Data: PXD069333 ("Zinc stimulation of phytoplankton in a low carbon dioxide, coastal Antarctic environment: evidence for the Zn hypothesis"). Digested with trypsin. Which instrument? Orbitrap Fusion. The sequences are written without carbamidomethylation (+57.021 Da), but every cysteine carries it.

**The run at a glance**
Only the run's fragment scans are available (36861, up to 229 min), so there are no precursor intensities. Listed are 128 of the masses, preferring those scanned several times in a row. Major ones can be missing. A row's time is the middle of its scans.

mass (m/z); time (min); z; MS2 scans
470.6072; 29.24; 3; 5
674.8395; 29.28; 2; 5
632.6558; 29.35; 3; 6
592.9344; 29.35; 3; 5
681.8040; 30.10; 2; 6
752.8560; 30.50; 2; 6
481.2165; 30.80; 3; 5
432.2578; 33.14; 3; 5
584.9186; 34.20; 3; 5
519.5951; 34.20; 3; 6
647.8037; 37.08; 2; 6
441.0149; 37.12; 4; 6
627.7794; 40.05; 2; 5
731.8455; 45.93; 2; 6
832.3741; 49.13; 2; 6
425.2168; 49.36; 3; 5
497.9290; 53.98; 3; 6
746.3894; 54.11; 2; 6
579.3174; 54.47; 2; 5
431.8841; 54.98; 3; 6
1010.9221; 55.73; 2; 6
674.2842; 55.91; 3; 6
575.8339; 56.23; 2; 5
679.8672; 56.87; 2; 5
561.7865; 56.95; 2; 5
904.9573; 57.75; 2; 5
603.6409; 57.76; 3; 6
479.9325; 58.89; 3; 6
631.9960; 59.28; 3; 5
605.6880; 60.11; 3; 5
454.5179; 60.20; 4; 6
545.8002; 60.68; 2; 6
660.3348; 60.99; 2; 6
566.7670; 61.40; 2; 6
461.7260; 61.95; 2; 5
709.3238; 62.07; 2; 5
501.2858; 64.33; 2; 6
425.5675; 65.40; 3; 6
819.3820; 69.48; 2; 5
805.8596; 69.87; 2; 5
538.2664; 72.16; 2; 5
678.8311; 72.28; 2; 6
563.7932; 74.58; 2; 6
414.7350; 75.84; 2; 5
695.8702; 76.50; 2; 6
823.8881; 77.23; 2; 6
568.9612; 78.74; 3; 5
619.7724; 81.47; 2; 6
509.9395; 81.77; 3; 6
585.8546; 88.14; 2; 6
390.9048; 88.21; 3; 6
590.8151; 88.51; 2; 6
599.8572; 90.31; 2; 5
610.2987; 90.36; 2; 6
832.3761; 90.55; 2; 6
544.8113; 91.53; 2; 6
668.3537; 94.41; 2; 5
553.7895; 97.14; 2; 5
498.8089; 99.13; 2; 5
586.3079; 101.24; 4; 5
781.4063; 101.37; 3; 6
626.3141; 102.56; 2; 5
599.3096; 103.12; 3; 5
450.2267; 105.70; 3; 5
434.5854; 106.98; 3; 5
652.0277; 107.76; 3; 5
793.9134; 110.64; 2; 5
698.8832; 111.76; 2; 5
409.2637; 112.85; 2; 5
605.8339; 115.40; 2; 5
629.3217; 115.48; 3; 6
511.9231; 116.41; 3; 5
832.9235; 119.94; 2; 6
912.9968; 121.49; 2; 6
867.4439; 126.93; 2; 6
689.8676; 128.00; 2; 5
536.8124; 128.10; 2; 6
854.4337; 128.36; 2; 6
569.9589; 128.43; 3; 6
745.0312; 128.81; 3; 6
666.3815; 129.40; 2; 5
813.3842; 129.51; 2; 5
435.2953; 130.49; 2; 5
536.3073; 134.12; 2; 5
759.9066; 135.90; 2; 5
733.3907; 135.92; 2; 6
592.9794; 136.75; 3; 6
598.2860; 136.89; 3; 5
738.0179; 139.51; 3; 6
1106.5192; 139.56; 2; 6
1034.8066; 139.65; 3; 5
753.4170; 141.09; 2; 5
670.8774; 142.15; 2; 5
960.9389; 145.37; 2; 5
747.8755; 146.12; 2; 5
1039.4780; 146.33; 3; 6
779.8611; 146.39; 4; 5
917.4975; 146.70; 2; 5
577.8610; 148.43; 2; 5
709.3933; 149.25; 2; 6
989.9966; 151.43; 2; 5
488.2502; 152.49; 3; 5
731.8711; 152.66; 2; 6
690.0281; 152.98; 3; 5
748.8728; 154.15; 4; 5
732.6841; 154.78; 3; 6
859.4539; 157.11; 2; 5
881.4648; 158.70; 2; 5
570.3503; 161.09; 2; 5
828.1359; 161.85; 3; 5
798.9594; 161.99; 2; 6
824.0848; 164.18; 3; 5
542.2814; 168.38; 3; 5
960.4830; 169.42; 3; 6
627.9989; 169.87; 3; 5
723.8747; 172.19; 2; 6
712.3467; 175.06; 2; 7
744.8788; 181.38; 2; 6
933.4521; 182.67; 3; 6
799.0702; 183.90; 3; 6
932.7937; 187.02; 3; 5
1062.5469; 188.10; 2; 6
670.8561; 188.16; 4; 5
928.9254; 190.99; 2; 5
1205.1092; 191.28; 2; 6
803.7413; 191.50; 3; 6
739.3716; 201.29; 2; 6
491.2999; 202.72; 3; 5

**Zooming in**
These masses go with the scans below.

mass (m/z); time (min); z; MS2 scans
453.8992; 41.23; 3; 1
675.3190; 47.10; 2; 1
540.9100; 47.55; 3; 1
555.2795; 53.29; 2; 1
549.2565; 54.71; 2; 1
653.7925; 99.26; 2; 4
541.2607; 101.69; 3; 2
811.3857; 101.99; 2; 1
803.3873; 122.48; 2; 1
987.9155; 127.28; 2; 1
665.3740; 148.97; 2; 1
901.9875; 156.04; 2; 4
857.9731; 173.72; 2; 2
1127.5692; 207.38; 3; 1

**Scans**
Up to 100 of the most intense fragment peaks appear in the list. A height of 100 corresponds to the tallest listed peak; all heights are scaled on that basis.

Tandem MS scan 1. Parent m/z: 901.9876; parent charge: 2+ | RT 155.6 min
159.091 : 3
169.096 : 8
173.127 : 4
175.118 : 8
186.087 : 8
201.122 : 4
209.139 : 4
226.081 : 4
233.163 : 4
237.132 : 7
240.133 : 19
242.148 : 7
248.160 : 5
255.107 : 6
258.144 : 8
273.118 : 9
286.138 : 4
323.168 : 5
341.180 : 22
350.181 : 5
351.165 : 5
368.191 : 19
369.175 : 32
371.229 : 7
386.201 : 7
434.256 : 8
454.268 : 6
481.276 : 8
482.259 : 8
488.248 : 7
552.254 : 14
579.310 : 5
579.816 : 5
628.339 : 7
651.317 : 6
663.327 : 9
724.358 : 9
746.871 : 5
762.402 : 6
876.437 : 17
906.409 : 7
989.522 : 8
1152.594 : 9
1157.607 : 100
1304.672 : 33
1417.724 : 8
First choice: NGTLLFPAINVNDSVTK - 99%
Matched peaks:
  169.096 internal PA
  173.127 internal VT-CO
  201.122 internal VT
  248.160 y(2)
  255.107 b(3)-H2O
  273.118 b(3)
  368.191 b(4)-H2O
  369.175 b(4)-NH3
  386.201 b(4)
  434.256 y(4)
  481.276 b(5)-H2O
  482.259 b(5)-NH3
  579.310 y(11)^2
  579.816 y(11)^2 M+1
  628.339 b(6)-H2O
  663.327 y(6)
  762.402 y(7)
  876.437 y(8)
  989.522 y(9)
  1157.607 y(11)
  1304.672 y(12)

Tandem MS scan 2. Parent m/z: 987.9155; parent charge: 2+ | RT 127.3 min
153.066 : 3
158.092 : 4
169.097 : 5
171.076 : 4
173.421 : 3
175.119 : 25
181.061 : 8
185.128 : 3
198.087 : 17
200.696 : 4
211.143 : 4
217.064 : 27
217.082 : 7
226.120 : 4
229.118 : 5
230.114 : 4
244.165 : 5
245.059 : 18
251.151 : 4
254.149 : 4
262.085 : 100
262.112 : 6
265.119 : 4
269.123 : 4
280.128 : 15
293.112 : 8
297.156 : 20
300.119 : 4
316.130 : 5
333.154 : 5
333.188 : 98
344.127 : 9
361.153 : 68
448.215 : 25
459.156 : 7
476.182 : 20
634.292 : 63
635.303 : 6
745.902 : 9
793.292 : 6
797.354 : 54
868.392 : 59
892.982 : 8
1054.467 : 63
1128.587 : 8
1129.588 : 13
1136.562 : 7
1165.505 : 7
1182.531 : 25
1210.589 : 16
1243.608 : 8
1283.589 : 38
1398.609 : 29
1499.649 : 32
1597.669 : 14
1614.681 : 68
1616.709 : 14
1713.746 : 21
First choice: M(ox)NVDTDTQWAYWDGTR - 99%
Matched peaks:
  158.092 y(1)-NH3
  175.119 y(1)
  198.087 b(2)-CH4SO
  217.082 internal DT
  230.114 internal TQ
  245.059 b(2)-NH3
  262.085 b(2)
  297.156 b(3)-CH4SO
  333.154 a(3)
  333.188 y(3)
  344.127 b(3)-NH3
  361.153 b(3)
  448.215 y(4)
  459.156 b(4)-NH3
  476.182 b(4)
  634.292 y(5)
  793.292 b(7)
  797.354 y(6)
  868.392 y(7)
  1054.467 y(8)
  1165.505 y(9)-NH3
  1182.531 y(9)
  1283.589 y(10)
  1398.609 y(11)
  1499.649 y(12)
  1597.669 y(13)-NH3
  1614.681 y(13)
  1713.746 y(14)

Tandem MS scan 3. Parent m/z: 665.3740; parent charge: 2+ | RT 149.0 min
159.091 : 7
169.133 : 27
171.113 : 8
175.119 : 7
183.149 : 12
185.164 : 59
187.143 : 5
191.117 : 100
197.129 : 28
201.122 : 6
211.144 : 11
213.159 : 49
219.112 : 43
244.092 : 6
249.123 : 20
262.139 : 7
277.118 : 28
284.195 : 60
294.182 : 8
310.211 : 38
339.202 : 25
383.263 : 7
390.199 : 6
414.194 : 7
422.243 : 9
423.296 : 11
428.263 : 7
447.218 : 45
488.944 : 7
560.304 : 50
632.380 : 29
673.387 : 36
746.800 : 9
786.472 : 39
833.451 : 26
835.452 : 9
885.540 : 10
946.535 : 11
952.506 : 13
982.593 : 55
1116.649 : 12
First choice: AFEPVLILGQDK - 99%
Matched peaks:
  169.133 internal PV-CO
  171.113 internal LG
  185.164 internal VL-CO
  191.117 a(2)
  197.129 internal PV
  213.159 internal VL
  219.112 b(2)
  244.092 internal QD
  249.123 internal FE-CO
  262.139 y(2)
  277.118 internal FE
  284.195 internal ILG
  310.211 internal PVL
  390.199 y(3)
  423.296 internal PVLI
  447.218 y(4)
  560.304 y(5)
  673.387 y(6)
  786.472 y(7)
  885.540 y(8)
  982.593 y(9)

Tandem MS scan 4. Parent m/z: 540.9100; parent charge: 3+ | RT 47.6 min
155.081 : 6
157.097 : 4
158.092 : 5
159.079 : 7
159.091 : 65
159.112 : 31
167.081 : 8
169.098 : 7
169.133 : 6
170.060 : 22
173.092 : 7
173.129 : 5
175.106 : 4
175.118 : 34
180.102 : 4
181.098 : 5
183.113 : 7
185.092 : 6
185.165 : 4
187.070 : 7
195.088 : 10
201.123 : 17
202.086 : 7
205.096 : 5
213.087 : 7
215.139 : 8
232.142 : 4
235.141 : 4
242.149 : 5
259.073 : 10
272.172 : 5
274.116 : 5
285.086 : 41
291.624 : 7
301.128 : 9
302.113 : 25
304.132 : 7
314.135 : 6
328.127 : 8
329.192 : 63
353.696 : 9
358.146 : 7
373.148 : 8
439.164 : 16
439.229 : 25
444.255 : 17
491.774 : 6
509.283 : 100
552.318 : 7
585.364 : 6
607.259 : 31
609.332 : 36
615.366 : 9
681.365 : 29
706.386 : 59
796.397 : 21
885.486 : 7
First choice: YHGHSMSDPGITYR - 98%
Matched peaks:
  158.092 y(1)-NH3
  175.118 y(1)
  291.624 b(5)^2
  301.128 b(2)
  353.696 y(6)^2
  358.146 b(3)
  439.229 y(3)
  552.318 y(4)
  609.332 y(5)
  706.386 y(6)

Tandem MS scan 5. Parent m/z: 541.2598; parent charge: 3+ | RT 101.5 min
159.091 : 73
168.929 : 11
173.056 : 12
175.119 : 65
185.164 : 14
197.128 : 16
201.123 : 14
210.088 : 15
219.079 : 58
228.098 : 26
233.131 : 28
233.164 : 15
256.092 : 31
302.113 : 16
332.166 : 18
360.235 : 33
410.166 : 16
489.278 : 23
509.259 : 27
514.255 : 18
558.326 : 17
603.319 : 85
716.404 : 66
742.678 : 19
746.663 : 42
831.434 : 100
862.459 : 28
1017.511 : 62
First choice: DGTAM(ox)LWDLNEGKR - 99%
Matched peaks:
  159.091 Imm-W
  173.056 b(2)
  175.119 y(1)
  219.079 internal AM(ox)
  256.092 b(3)-H2O
  302.113 internal WD
  332.166 internal AM(ox)L
  360.235 y(3)
  489.278 y(4)
  509.259 y(8)^2
  603.319 y(5)
  716.404 y(6)
  831.434 y(7)
  1017.511 y(8)

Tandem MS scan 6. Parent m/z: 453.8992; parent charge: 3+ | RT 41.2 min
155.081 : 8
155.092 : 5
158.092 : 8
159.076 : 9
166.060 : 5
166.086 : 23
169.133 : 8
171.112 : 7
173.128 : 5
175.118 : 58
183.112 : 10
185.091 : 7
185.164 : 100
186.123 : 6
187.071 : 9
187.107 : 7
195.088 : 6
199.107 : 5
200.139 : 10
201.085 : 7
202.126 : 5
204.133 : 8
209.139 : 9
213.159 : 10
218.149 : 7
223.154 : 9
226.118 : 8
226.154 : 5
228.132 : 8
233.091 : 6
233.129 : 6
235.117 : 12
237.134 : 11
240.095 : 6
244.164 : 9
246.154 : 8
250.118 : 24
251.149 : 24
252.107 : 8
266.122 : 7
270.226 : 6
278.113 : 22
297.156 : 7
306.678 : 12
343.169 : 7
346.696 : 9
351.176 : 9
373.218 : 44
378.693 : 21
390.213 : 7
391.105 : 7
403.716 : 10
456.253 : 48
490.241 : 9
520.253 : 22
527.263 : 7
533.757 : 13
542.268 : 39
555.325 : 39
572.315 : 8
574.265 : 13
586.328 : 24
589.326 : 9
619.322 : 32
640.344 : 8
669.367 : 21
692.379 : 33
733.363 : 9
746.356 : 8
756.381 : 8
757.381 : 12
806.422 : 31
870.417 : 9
First choice: VINYNHVM(ox)PTR - 75%
Matched peaks:
  158.092 y(1)-NH3
  175.118 y(1)
  185.164 a(2)
  213.159 b(2)
  346.696 y(6)-CH4SO^2
  351.176 internal NHV
  373.218 y(3)
  378.693 y(6)^2
  456.253 y(4)-CH4SO
  520.253 y(4)
  533.757 b(9)-H2O^2
  542.268 y(9)-CH4SO^2
  555.325 y(5)-CH4SO
  574.265 y(9)^2
  619.322 y(5)
  692.379 y(6)-CH4SO
  756.381 y(6)
  806.422 y(7)-CH4SO
  870.417 y(7)

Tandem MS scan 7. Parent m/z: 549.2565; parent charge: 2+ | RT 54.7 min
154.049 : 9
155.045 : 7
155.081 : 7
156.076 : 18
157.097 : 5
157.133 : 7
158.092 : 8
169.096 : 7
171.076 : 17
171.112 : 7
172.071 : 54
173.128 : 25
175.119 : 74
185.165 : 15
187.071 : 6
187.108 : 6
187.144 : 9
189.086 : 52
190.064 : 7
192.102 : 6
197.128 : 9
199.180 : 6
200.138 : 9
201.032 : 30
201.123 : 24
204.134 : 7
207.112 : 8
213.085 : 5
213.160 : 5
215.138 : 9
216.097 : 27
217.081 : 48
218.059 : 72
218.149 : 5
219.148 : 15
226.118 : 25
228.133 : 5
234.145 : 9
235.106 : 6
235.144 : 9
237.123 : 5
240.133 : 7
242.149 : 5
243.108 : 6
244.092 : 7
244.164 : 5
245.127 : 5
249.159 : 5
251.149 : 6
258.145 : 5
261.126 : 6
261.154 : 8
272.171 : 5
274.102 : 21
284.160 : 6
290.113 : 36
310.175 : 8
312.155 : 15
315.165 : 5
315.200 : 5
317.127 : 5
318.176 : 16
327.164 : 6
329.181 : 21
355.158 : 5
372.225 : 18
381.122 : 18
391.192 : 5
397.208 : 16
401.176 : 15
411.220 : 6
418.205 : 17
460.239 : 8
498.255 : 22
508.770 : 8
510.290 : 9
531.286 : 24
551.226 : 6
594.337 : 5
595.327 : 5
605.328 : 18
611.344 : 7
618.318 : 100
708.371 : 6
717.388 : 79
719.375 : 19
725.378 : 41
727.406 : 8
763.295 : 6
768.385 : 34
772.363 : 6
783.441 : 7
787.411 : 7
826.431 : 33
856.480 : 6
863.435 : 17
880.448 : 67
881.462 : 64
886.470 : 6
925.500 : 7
First choice: GCYVSIQDR - 99%
Matched peaks:
  158.092 y(1)-NH3
  175.119 y(1)
  190.064 a(2)
  218.059 b(2)
  329.181 internal SIQ
  381.122 b(3)
  401.176 y(3)-NH3
  418.205 y(3)
  531.286 y(4)
  618.318 y(5)
  717.388 y(6)
  880.448 y(7)

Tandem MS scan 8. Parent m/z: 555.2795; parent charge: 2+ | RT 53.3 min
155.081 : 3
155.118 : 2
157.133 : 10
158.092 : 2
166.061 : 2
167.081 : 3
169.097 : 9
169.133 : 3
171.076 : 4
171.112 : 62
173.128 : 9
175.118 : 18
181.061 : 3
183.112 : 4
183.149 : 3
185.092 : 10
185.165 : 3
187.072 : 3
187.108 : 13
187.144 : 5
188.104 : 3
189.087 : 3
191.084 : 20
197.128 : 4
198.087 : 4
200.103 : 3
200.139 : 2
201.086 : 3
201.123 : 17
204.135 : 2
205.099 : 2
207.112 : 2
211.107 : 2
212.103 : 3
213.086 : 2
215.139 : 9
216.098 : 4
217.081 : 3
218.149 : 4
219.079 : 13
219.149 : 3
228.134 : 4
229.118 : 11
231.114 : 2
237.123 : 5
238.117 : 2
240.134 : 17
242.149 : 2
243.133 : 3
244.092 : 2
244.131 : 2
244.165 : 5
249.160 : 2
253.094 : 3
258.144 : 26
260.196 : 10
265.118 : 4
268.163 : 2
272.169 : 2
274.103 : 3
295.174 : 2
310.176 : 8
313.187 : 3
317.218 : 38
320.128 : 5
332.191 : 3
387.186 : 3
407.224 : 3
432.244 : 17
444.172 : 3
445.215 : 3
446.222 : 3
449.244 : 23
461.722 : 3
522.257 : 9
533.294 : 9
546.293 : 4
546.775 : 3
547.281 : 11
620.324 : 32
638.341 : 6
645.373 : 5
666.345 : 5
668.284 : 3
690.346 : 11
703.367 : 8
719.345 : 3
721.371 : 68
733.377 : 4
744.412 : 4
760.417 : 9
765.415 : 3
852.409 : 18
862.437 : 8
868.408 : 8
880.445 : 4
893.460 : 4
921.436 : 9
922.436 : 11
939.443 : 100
First choice: AVSMTSTDGLK - 99%
Matched peaks:
  169.097 internal VS-H2O
  171.076 internal TS-H2O
  171.112 b(2)
  187.108 internal VS
  189.087 internal TS
  191.084 internal SM-CO
  217.081 internal TD
  219.079 internal SM
  240.134 b(3)-H2O
  258.144 b(3)
  260.196 y(2)
  274.103 internal TDG
  317.218 y(3)
  320.128 internal SMT
  387.186 internal TDGL
  432.244 y(4)
  533.294 y(5)
  620.324 y(6)
  703.367 y(7)-H2O
  721.371 y(7)
  852.409 y(8)
  921.436 y(9)-H2O
  939.443 y(9)

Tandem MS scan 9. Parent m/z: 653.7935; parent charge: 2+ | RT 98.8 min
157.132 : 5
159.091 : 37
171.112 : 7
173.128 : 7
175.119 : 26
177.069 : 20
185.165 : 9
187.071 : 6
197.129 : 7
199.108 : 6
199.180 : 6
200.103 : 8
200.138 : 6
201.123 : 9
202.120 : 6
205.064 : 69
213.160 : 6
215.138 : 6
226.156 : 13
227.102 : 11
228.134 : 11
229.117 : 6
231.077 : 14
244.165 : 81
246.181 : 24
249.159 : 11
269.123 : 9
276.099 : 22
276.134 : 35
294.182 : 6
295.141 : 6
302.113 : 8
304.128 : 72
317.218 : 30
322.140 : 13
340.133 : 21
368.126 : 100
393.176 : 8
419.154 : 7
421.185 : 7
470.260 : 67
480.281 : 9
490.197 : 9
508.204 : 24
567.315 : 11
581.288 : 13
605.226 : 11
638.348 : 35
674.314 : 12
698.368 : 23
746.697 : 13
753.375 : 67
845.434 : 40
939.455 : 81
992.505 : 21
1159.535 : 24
First choice: M(ox)GYWDASYAVK - 99%
Matched peaks:
  159.091 Imm-W
  171.112 internal AV
  177.069 a(2)
  187.071 internal DA
  205.064 b(2)
  246.181 y(2)
  302.113 internal WD
  304.128 b(3)-CH4SO
  317.218 y(3)
  322.140 internal ASY
  340.133 a(3)
  368.126 b(3)
  393.176 internal ASYA
  480.281 y(4)
  567.315 y(5)
  638.348 y(6)
  753.375 y(7)
  939.455 y(8)
  1159.535 y(10)

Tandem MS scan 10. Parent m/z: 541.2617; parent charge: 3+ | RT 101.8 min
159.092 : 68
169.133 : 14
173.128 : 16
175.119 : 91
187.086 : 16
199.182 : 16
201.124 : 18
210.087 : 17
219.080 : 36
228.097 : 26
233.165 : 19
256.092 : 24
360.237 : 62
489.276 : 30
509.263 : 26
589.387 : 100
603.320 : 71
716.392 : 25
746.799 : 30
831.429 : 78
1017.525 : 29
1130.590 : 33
The same precursor as scan 5 and at about the same time. Recurring here: that scan's y(1), y(3), y(4), y(5), y(6), y(7), y(8) and y(8)^2.
First choice: DGTAM(ox)LWDLNEGKR - 99%
Matched peaks:
  159.092 Imm-W
  175.119 y(1)
  219.080 internal AM(ox)
  256.092 b(3)-H2O
  360.237 y(3)
  489.276 y(4)
  509.263 y(8)^2
  603.320 y(5)
  716.392 y(6)
  831.429 y(7)
  1017.525 y(8)
  1130.590 y(9)

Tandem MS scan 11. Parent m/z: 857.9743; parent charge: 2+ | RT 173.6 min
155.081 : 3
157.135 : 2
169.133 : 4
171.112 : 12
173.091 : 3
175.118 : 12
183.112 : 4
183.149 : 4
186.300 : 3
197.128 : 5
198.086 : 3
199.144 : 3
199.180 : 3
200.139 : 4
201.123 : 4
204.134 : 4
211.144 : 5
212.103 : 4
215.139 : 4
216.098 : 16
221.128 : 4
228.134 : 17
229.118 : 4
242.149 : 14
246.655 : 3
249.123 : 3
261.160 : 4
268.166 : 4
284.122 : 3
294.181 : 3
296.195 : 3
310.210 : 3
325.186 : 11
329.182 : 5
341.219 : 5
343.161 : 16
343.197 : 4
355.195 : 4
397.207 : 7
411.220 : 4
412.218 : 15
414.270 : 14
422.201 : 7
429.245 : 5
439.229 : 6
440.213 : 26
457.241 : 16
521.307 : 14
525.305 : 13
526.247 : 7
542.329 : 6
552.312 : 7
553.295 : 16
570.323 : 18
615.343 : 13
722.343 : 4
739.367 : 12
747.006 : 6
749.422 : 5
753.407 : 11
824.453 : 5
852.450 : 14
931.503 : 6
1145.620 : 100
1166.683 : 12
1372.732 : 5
First choice: LGATNIPGIEEVNIFK - 25% or LGANTIPGIEEVNIFK - 15%
These differ by one swap of neighbours.
Matched peaks for the first candidate:
  155.081 internal PG
  171.112 b(2)
  173.091 internal AT
  183.149 internal IP-CO
  198.086 internal TN-H2O
  200.139 internal NI-CO
  201.123 internal EV-CO
  211.144 internal IP
  216.098 internal TN
  228.134 internal NI
  229.118 internal EV
  242.149 b(3)
  261.160 internal IF
  268.166 internal IPG
  294.181 y(2)
  325.186 b(4)-H2O
  329.182 internal TNI
  343.161 internal EVN
  343.197 b(4)
  397.207 internal PGIE
  429.245 a(5)
  439.229 b(5)-H2O
  440.213 b(5)-NH3
  457.241 b(5)
  521.307 y(4)
  526.247 internal PGIEE
  542.329 a(6)
  552.312 b(6)-H2O
  553.295 b(6)-NH3
  570.323 b(6)
  749.422 y(6)
  1145.620 y(10)

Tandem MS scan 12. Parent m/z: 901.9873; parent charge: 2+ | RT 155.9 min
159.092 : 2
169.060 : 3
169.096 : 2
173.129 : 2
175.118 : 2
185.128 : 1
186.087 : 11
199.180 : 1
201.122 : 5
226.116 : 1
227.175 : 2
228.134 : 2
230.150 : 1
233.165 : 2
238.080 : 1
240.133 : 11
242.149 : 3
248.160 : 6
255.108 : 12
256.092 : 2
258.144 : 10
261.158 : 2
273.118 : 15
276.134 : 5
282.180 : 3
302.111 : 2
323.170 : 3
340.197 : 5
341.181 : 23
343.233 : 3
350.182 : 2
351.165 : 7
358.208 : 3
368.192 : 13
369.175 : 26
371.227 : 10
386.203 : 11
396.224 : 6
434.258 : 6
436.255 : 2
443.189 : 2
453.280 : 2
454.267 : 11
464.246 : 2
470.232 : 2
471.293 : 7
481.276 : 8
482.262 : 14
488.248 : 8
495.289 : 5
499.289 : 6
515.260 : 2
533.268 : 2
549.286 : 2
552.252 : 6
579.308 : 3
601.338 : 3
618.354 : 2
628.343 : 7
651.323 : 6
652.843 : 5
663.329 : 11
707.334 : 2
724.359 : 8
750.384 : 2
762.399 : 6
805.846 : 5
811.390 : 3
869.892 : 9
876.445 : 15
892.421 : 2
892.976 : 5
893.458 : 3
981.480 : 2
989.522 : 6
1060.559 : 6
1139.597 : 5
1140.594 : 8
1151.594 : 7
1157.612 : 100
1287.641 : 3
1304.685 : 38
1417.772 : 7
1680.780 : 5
The same precursor as scan 1 and at about the same time. Shared peaks include that scan's y(4), y(6), y(7), y(8), y(9), y(11), y(11)^2 and y(12).
First choice: NGTLLFPAINVNDSVTK - 99%
Matched peaks:
  169.096 internal PA
  173.129 internal VT-CO
  185.128 internal AI
  199.180 internal LL-CO
  201.122 internal VT
  227.175 internal LL
  228.134 internal IN
  230.150 y(2)-H2O
  233.165 internal LF-CO
  248.160 y(2)
  255.108 b(3)-H2O
  256.092 b(3)-NH3
  261.158 internal LF
  273.118 b(3)
  282.180 internal PAI
  358.208 a(4)
  368.192 b(4)-H2O
  369.175 b(4)-NH3
  386.203 b(4)
  396.224 internal PAIN
  434.258 y(4)
  443.189 internal NVND
  471.293 a(5)
  481.276 b(5)-H2O
  482.262 b(5)-NH3
  495.289 internal PAINV
  499.289 b(5)
  549.286 y(5)
  579.308 y(11)^2
  628.343 b(6)-H2O
  652.843 y(12)^2
  663.329 y(6)
  762.399 y(7)
  876.445 y(8)
  892.976 precursor-H2O^2
  989.522 y(9)
  1060.559 y(10)
  1139.597 y(11)-H2O
  1140.594 y(11)-NH3
  1157.612 y(11)
  1287.641 y(12)-NH3
  1304.685 y(12)
  1417.772 y(13)

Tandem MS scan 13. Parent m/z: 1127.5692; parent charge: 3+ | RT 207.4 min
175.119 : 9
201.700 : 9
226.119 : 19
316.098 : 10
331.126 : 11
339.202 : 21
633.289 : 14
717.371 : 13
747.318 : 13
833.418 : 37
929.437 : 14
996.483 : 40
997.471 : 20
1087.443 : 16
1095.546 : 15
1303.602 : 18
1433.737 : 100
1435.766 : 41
First choice: LANYNDELAEAVVSNEVLPQLVYSLSEQNR as its M+3 isotope - 55%
Matched peaks:
  175.119 y(1)
  226.119 internal PQ
  331.126 internal SNE
  339.202 internal LPQ
  633.289 y(5)
  717.371 y(12)^2
  833.418 y(7)
  996.483 y(8)
  1095.546 y(9)
  1303.602 b(12)
  1433.737 y(12)

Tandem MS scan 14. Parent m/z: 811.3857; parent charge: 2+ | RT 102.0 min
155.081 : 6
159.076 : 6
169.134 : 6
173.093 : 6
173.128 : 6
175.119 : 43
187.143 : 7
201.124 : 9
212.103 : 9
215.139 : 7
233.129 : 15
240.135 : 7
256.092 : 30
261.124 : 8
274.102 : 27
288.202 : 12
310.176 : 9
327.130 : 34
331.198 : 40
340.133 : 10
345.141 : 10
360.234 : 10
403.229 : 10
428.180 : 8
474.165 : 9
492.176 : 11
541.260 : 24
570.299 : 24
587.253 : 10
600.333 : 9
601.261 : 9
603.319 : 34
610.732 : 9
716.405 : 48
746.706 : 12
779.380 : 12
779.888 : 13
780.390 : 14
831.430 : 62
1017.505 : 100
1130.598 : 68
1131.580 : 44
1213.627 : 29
Same neutral mass as scan 5, at another charge and at about the same time. The peaks in common include that scan's y(1), y(3), y(5), y(6), y(7) and y(8).
First choice: DGTAM(ox)LWDLNEGKR - 99%
Matched peaks:
  155.081 internal TA-H2O
  159.076 internal GT
  173.093 internal TA
  175.119 y(1)
  233.129 internal M(ox)L-CO
  256.092 b(3)-H2O
  261.124 internal M(ox)L
  274.102 b(3)
  327.130 b(4)-H2O
  345.141 b(4)
  360.234 y(3)
  428.180 b(5)-CH4SO
  474.165 b(5)-H2O
  492.176 b(5)
  541.260 b(6)-CH4SO
  587.253 b(6)-H2O
  603.319 y(5)
  716.405 y(6)
  779.380 precursor-CH4SO^2
  779.888 precursor-CH4SO^2 M+1
  780.390 precursor-CH4SO^2 M+2
  831.430 y(7)
  1017.505 y(8)
  1130.598 y(9)
  1213.627 y(10)-CH4SO

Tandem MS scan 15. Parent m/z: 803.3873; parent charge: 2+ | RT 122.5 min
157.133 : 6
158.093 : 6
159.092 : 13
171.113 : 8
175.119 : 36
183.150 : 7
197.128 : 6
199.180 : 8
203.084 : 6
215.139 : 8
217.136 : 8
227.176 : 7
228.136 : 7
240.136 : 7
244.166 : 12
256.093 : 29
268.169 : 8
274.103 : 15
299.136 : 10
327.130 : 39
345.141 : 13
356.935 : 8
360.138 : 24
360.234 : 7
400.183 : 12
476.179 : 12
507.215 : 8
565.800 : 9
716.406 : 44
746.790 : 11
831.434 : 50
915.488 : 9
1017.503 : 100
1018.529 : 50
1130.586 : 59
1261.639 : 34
Against scan 14, this peptide measures about 16.00 Da lighter. Shared peaks include scan 14's b(3), b(4), y(1), y(3), y(6), y(7), y(8) and y(9). Shifted by that mass: scan 14's b(5) to 476.179.
First choice: DGTAMLWDLNEGKR - 99%
Matched peaks:
  158.093 y(1)-NH3
  159.092 Imm-W
  175.119 y(1)
  203.084 internal AM
  228.136 internal LN
  256.093 b(3)-H2O
  274.103 b(3)
  327.130 b(4)-H2O
  345.141 b(4)
  360.234 y(3)
  476.179 b(5)
  565.800 y(9)^2
  716.406 y(6)
  831.434 y(7)
  1017.503 y(8)
  1130.586 y(9)
  1261.639 y(10)

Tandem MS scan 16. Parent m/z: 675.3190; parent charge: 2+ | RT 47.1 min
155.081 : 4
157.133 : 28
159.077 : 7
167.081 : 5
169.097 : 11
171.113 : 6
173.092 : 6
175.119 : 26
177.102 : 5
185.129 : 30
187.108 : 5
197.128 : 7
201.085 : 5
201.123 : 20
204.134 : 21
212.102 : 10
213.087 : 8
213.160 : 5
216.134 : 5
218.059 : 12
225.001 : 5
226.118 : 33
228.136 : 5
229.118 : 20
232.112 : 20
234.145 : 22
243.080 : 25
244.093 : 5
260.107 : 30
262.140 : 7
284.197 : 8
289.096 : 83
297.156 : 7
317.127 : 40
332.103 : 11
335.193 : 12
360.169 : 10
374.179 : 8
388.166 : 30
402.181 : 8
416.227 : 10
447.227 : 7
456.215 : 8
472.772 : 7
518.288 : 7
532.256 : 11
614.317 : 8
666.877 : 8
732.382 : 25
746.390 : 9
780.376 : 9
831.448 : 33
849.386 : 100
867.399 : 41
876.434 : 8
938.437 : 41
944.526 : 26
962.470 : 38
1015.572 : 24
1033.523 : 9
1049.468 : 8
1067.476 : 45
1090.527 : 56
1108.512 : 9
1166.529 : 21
First choice: VCGAIGNCNSLGK - 99%
Matched peaks:
  187.108 y(2)-NH3
  204.134 y(2)
  232.112 a(2)
  260.107 b(2)
  289.096 internal CGA
  317.127 b(3)
  332.103 internal GNC
  360.169 a(4)
  388.166 b(4)
  402.181 internal CGAI
  518.288 y(5)
  849.386 y(8)
  962.470 y(9)
  1033.523 y(10)
  1090.527 y(11)

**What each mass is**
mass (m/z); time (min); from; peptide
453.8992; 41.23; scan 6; VINYNHVM(ox)PTR (uncertain)
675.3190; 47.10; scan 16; VCGAIGNCNSLGK
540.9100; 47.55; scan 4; YHGHSMSDPGITYR
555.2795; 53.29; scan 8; AVSMTSTDGLK
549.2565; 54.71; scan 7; GCYVSIQDR
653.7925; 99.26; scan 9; M(ox)GYWDASYAVK
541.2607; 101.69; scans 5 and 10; DGTAM(ox)LWDLNEGKR
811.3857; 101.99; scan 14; DGTAM(ox)LWDLNEGKR
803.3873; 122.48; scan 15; DGTAMLWDLNEGKR
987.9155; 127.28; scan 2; M(ox)NVDTDTQWAYWDGTR
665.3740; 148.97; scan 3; AFEPVLILGQDK
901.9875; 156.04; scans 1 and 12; NGTLLFPAINVNDSVTK
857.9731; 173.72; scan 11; LGATNIPGIEEVNIFK (only a guess)
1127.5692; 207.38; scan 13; LANYNDELAEAVVSNEVLPQLVYSLSEQNR as its M+3 isotope (uncertain)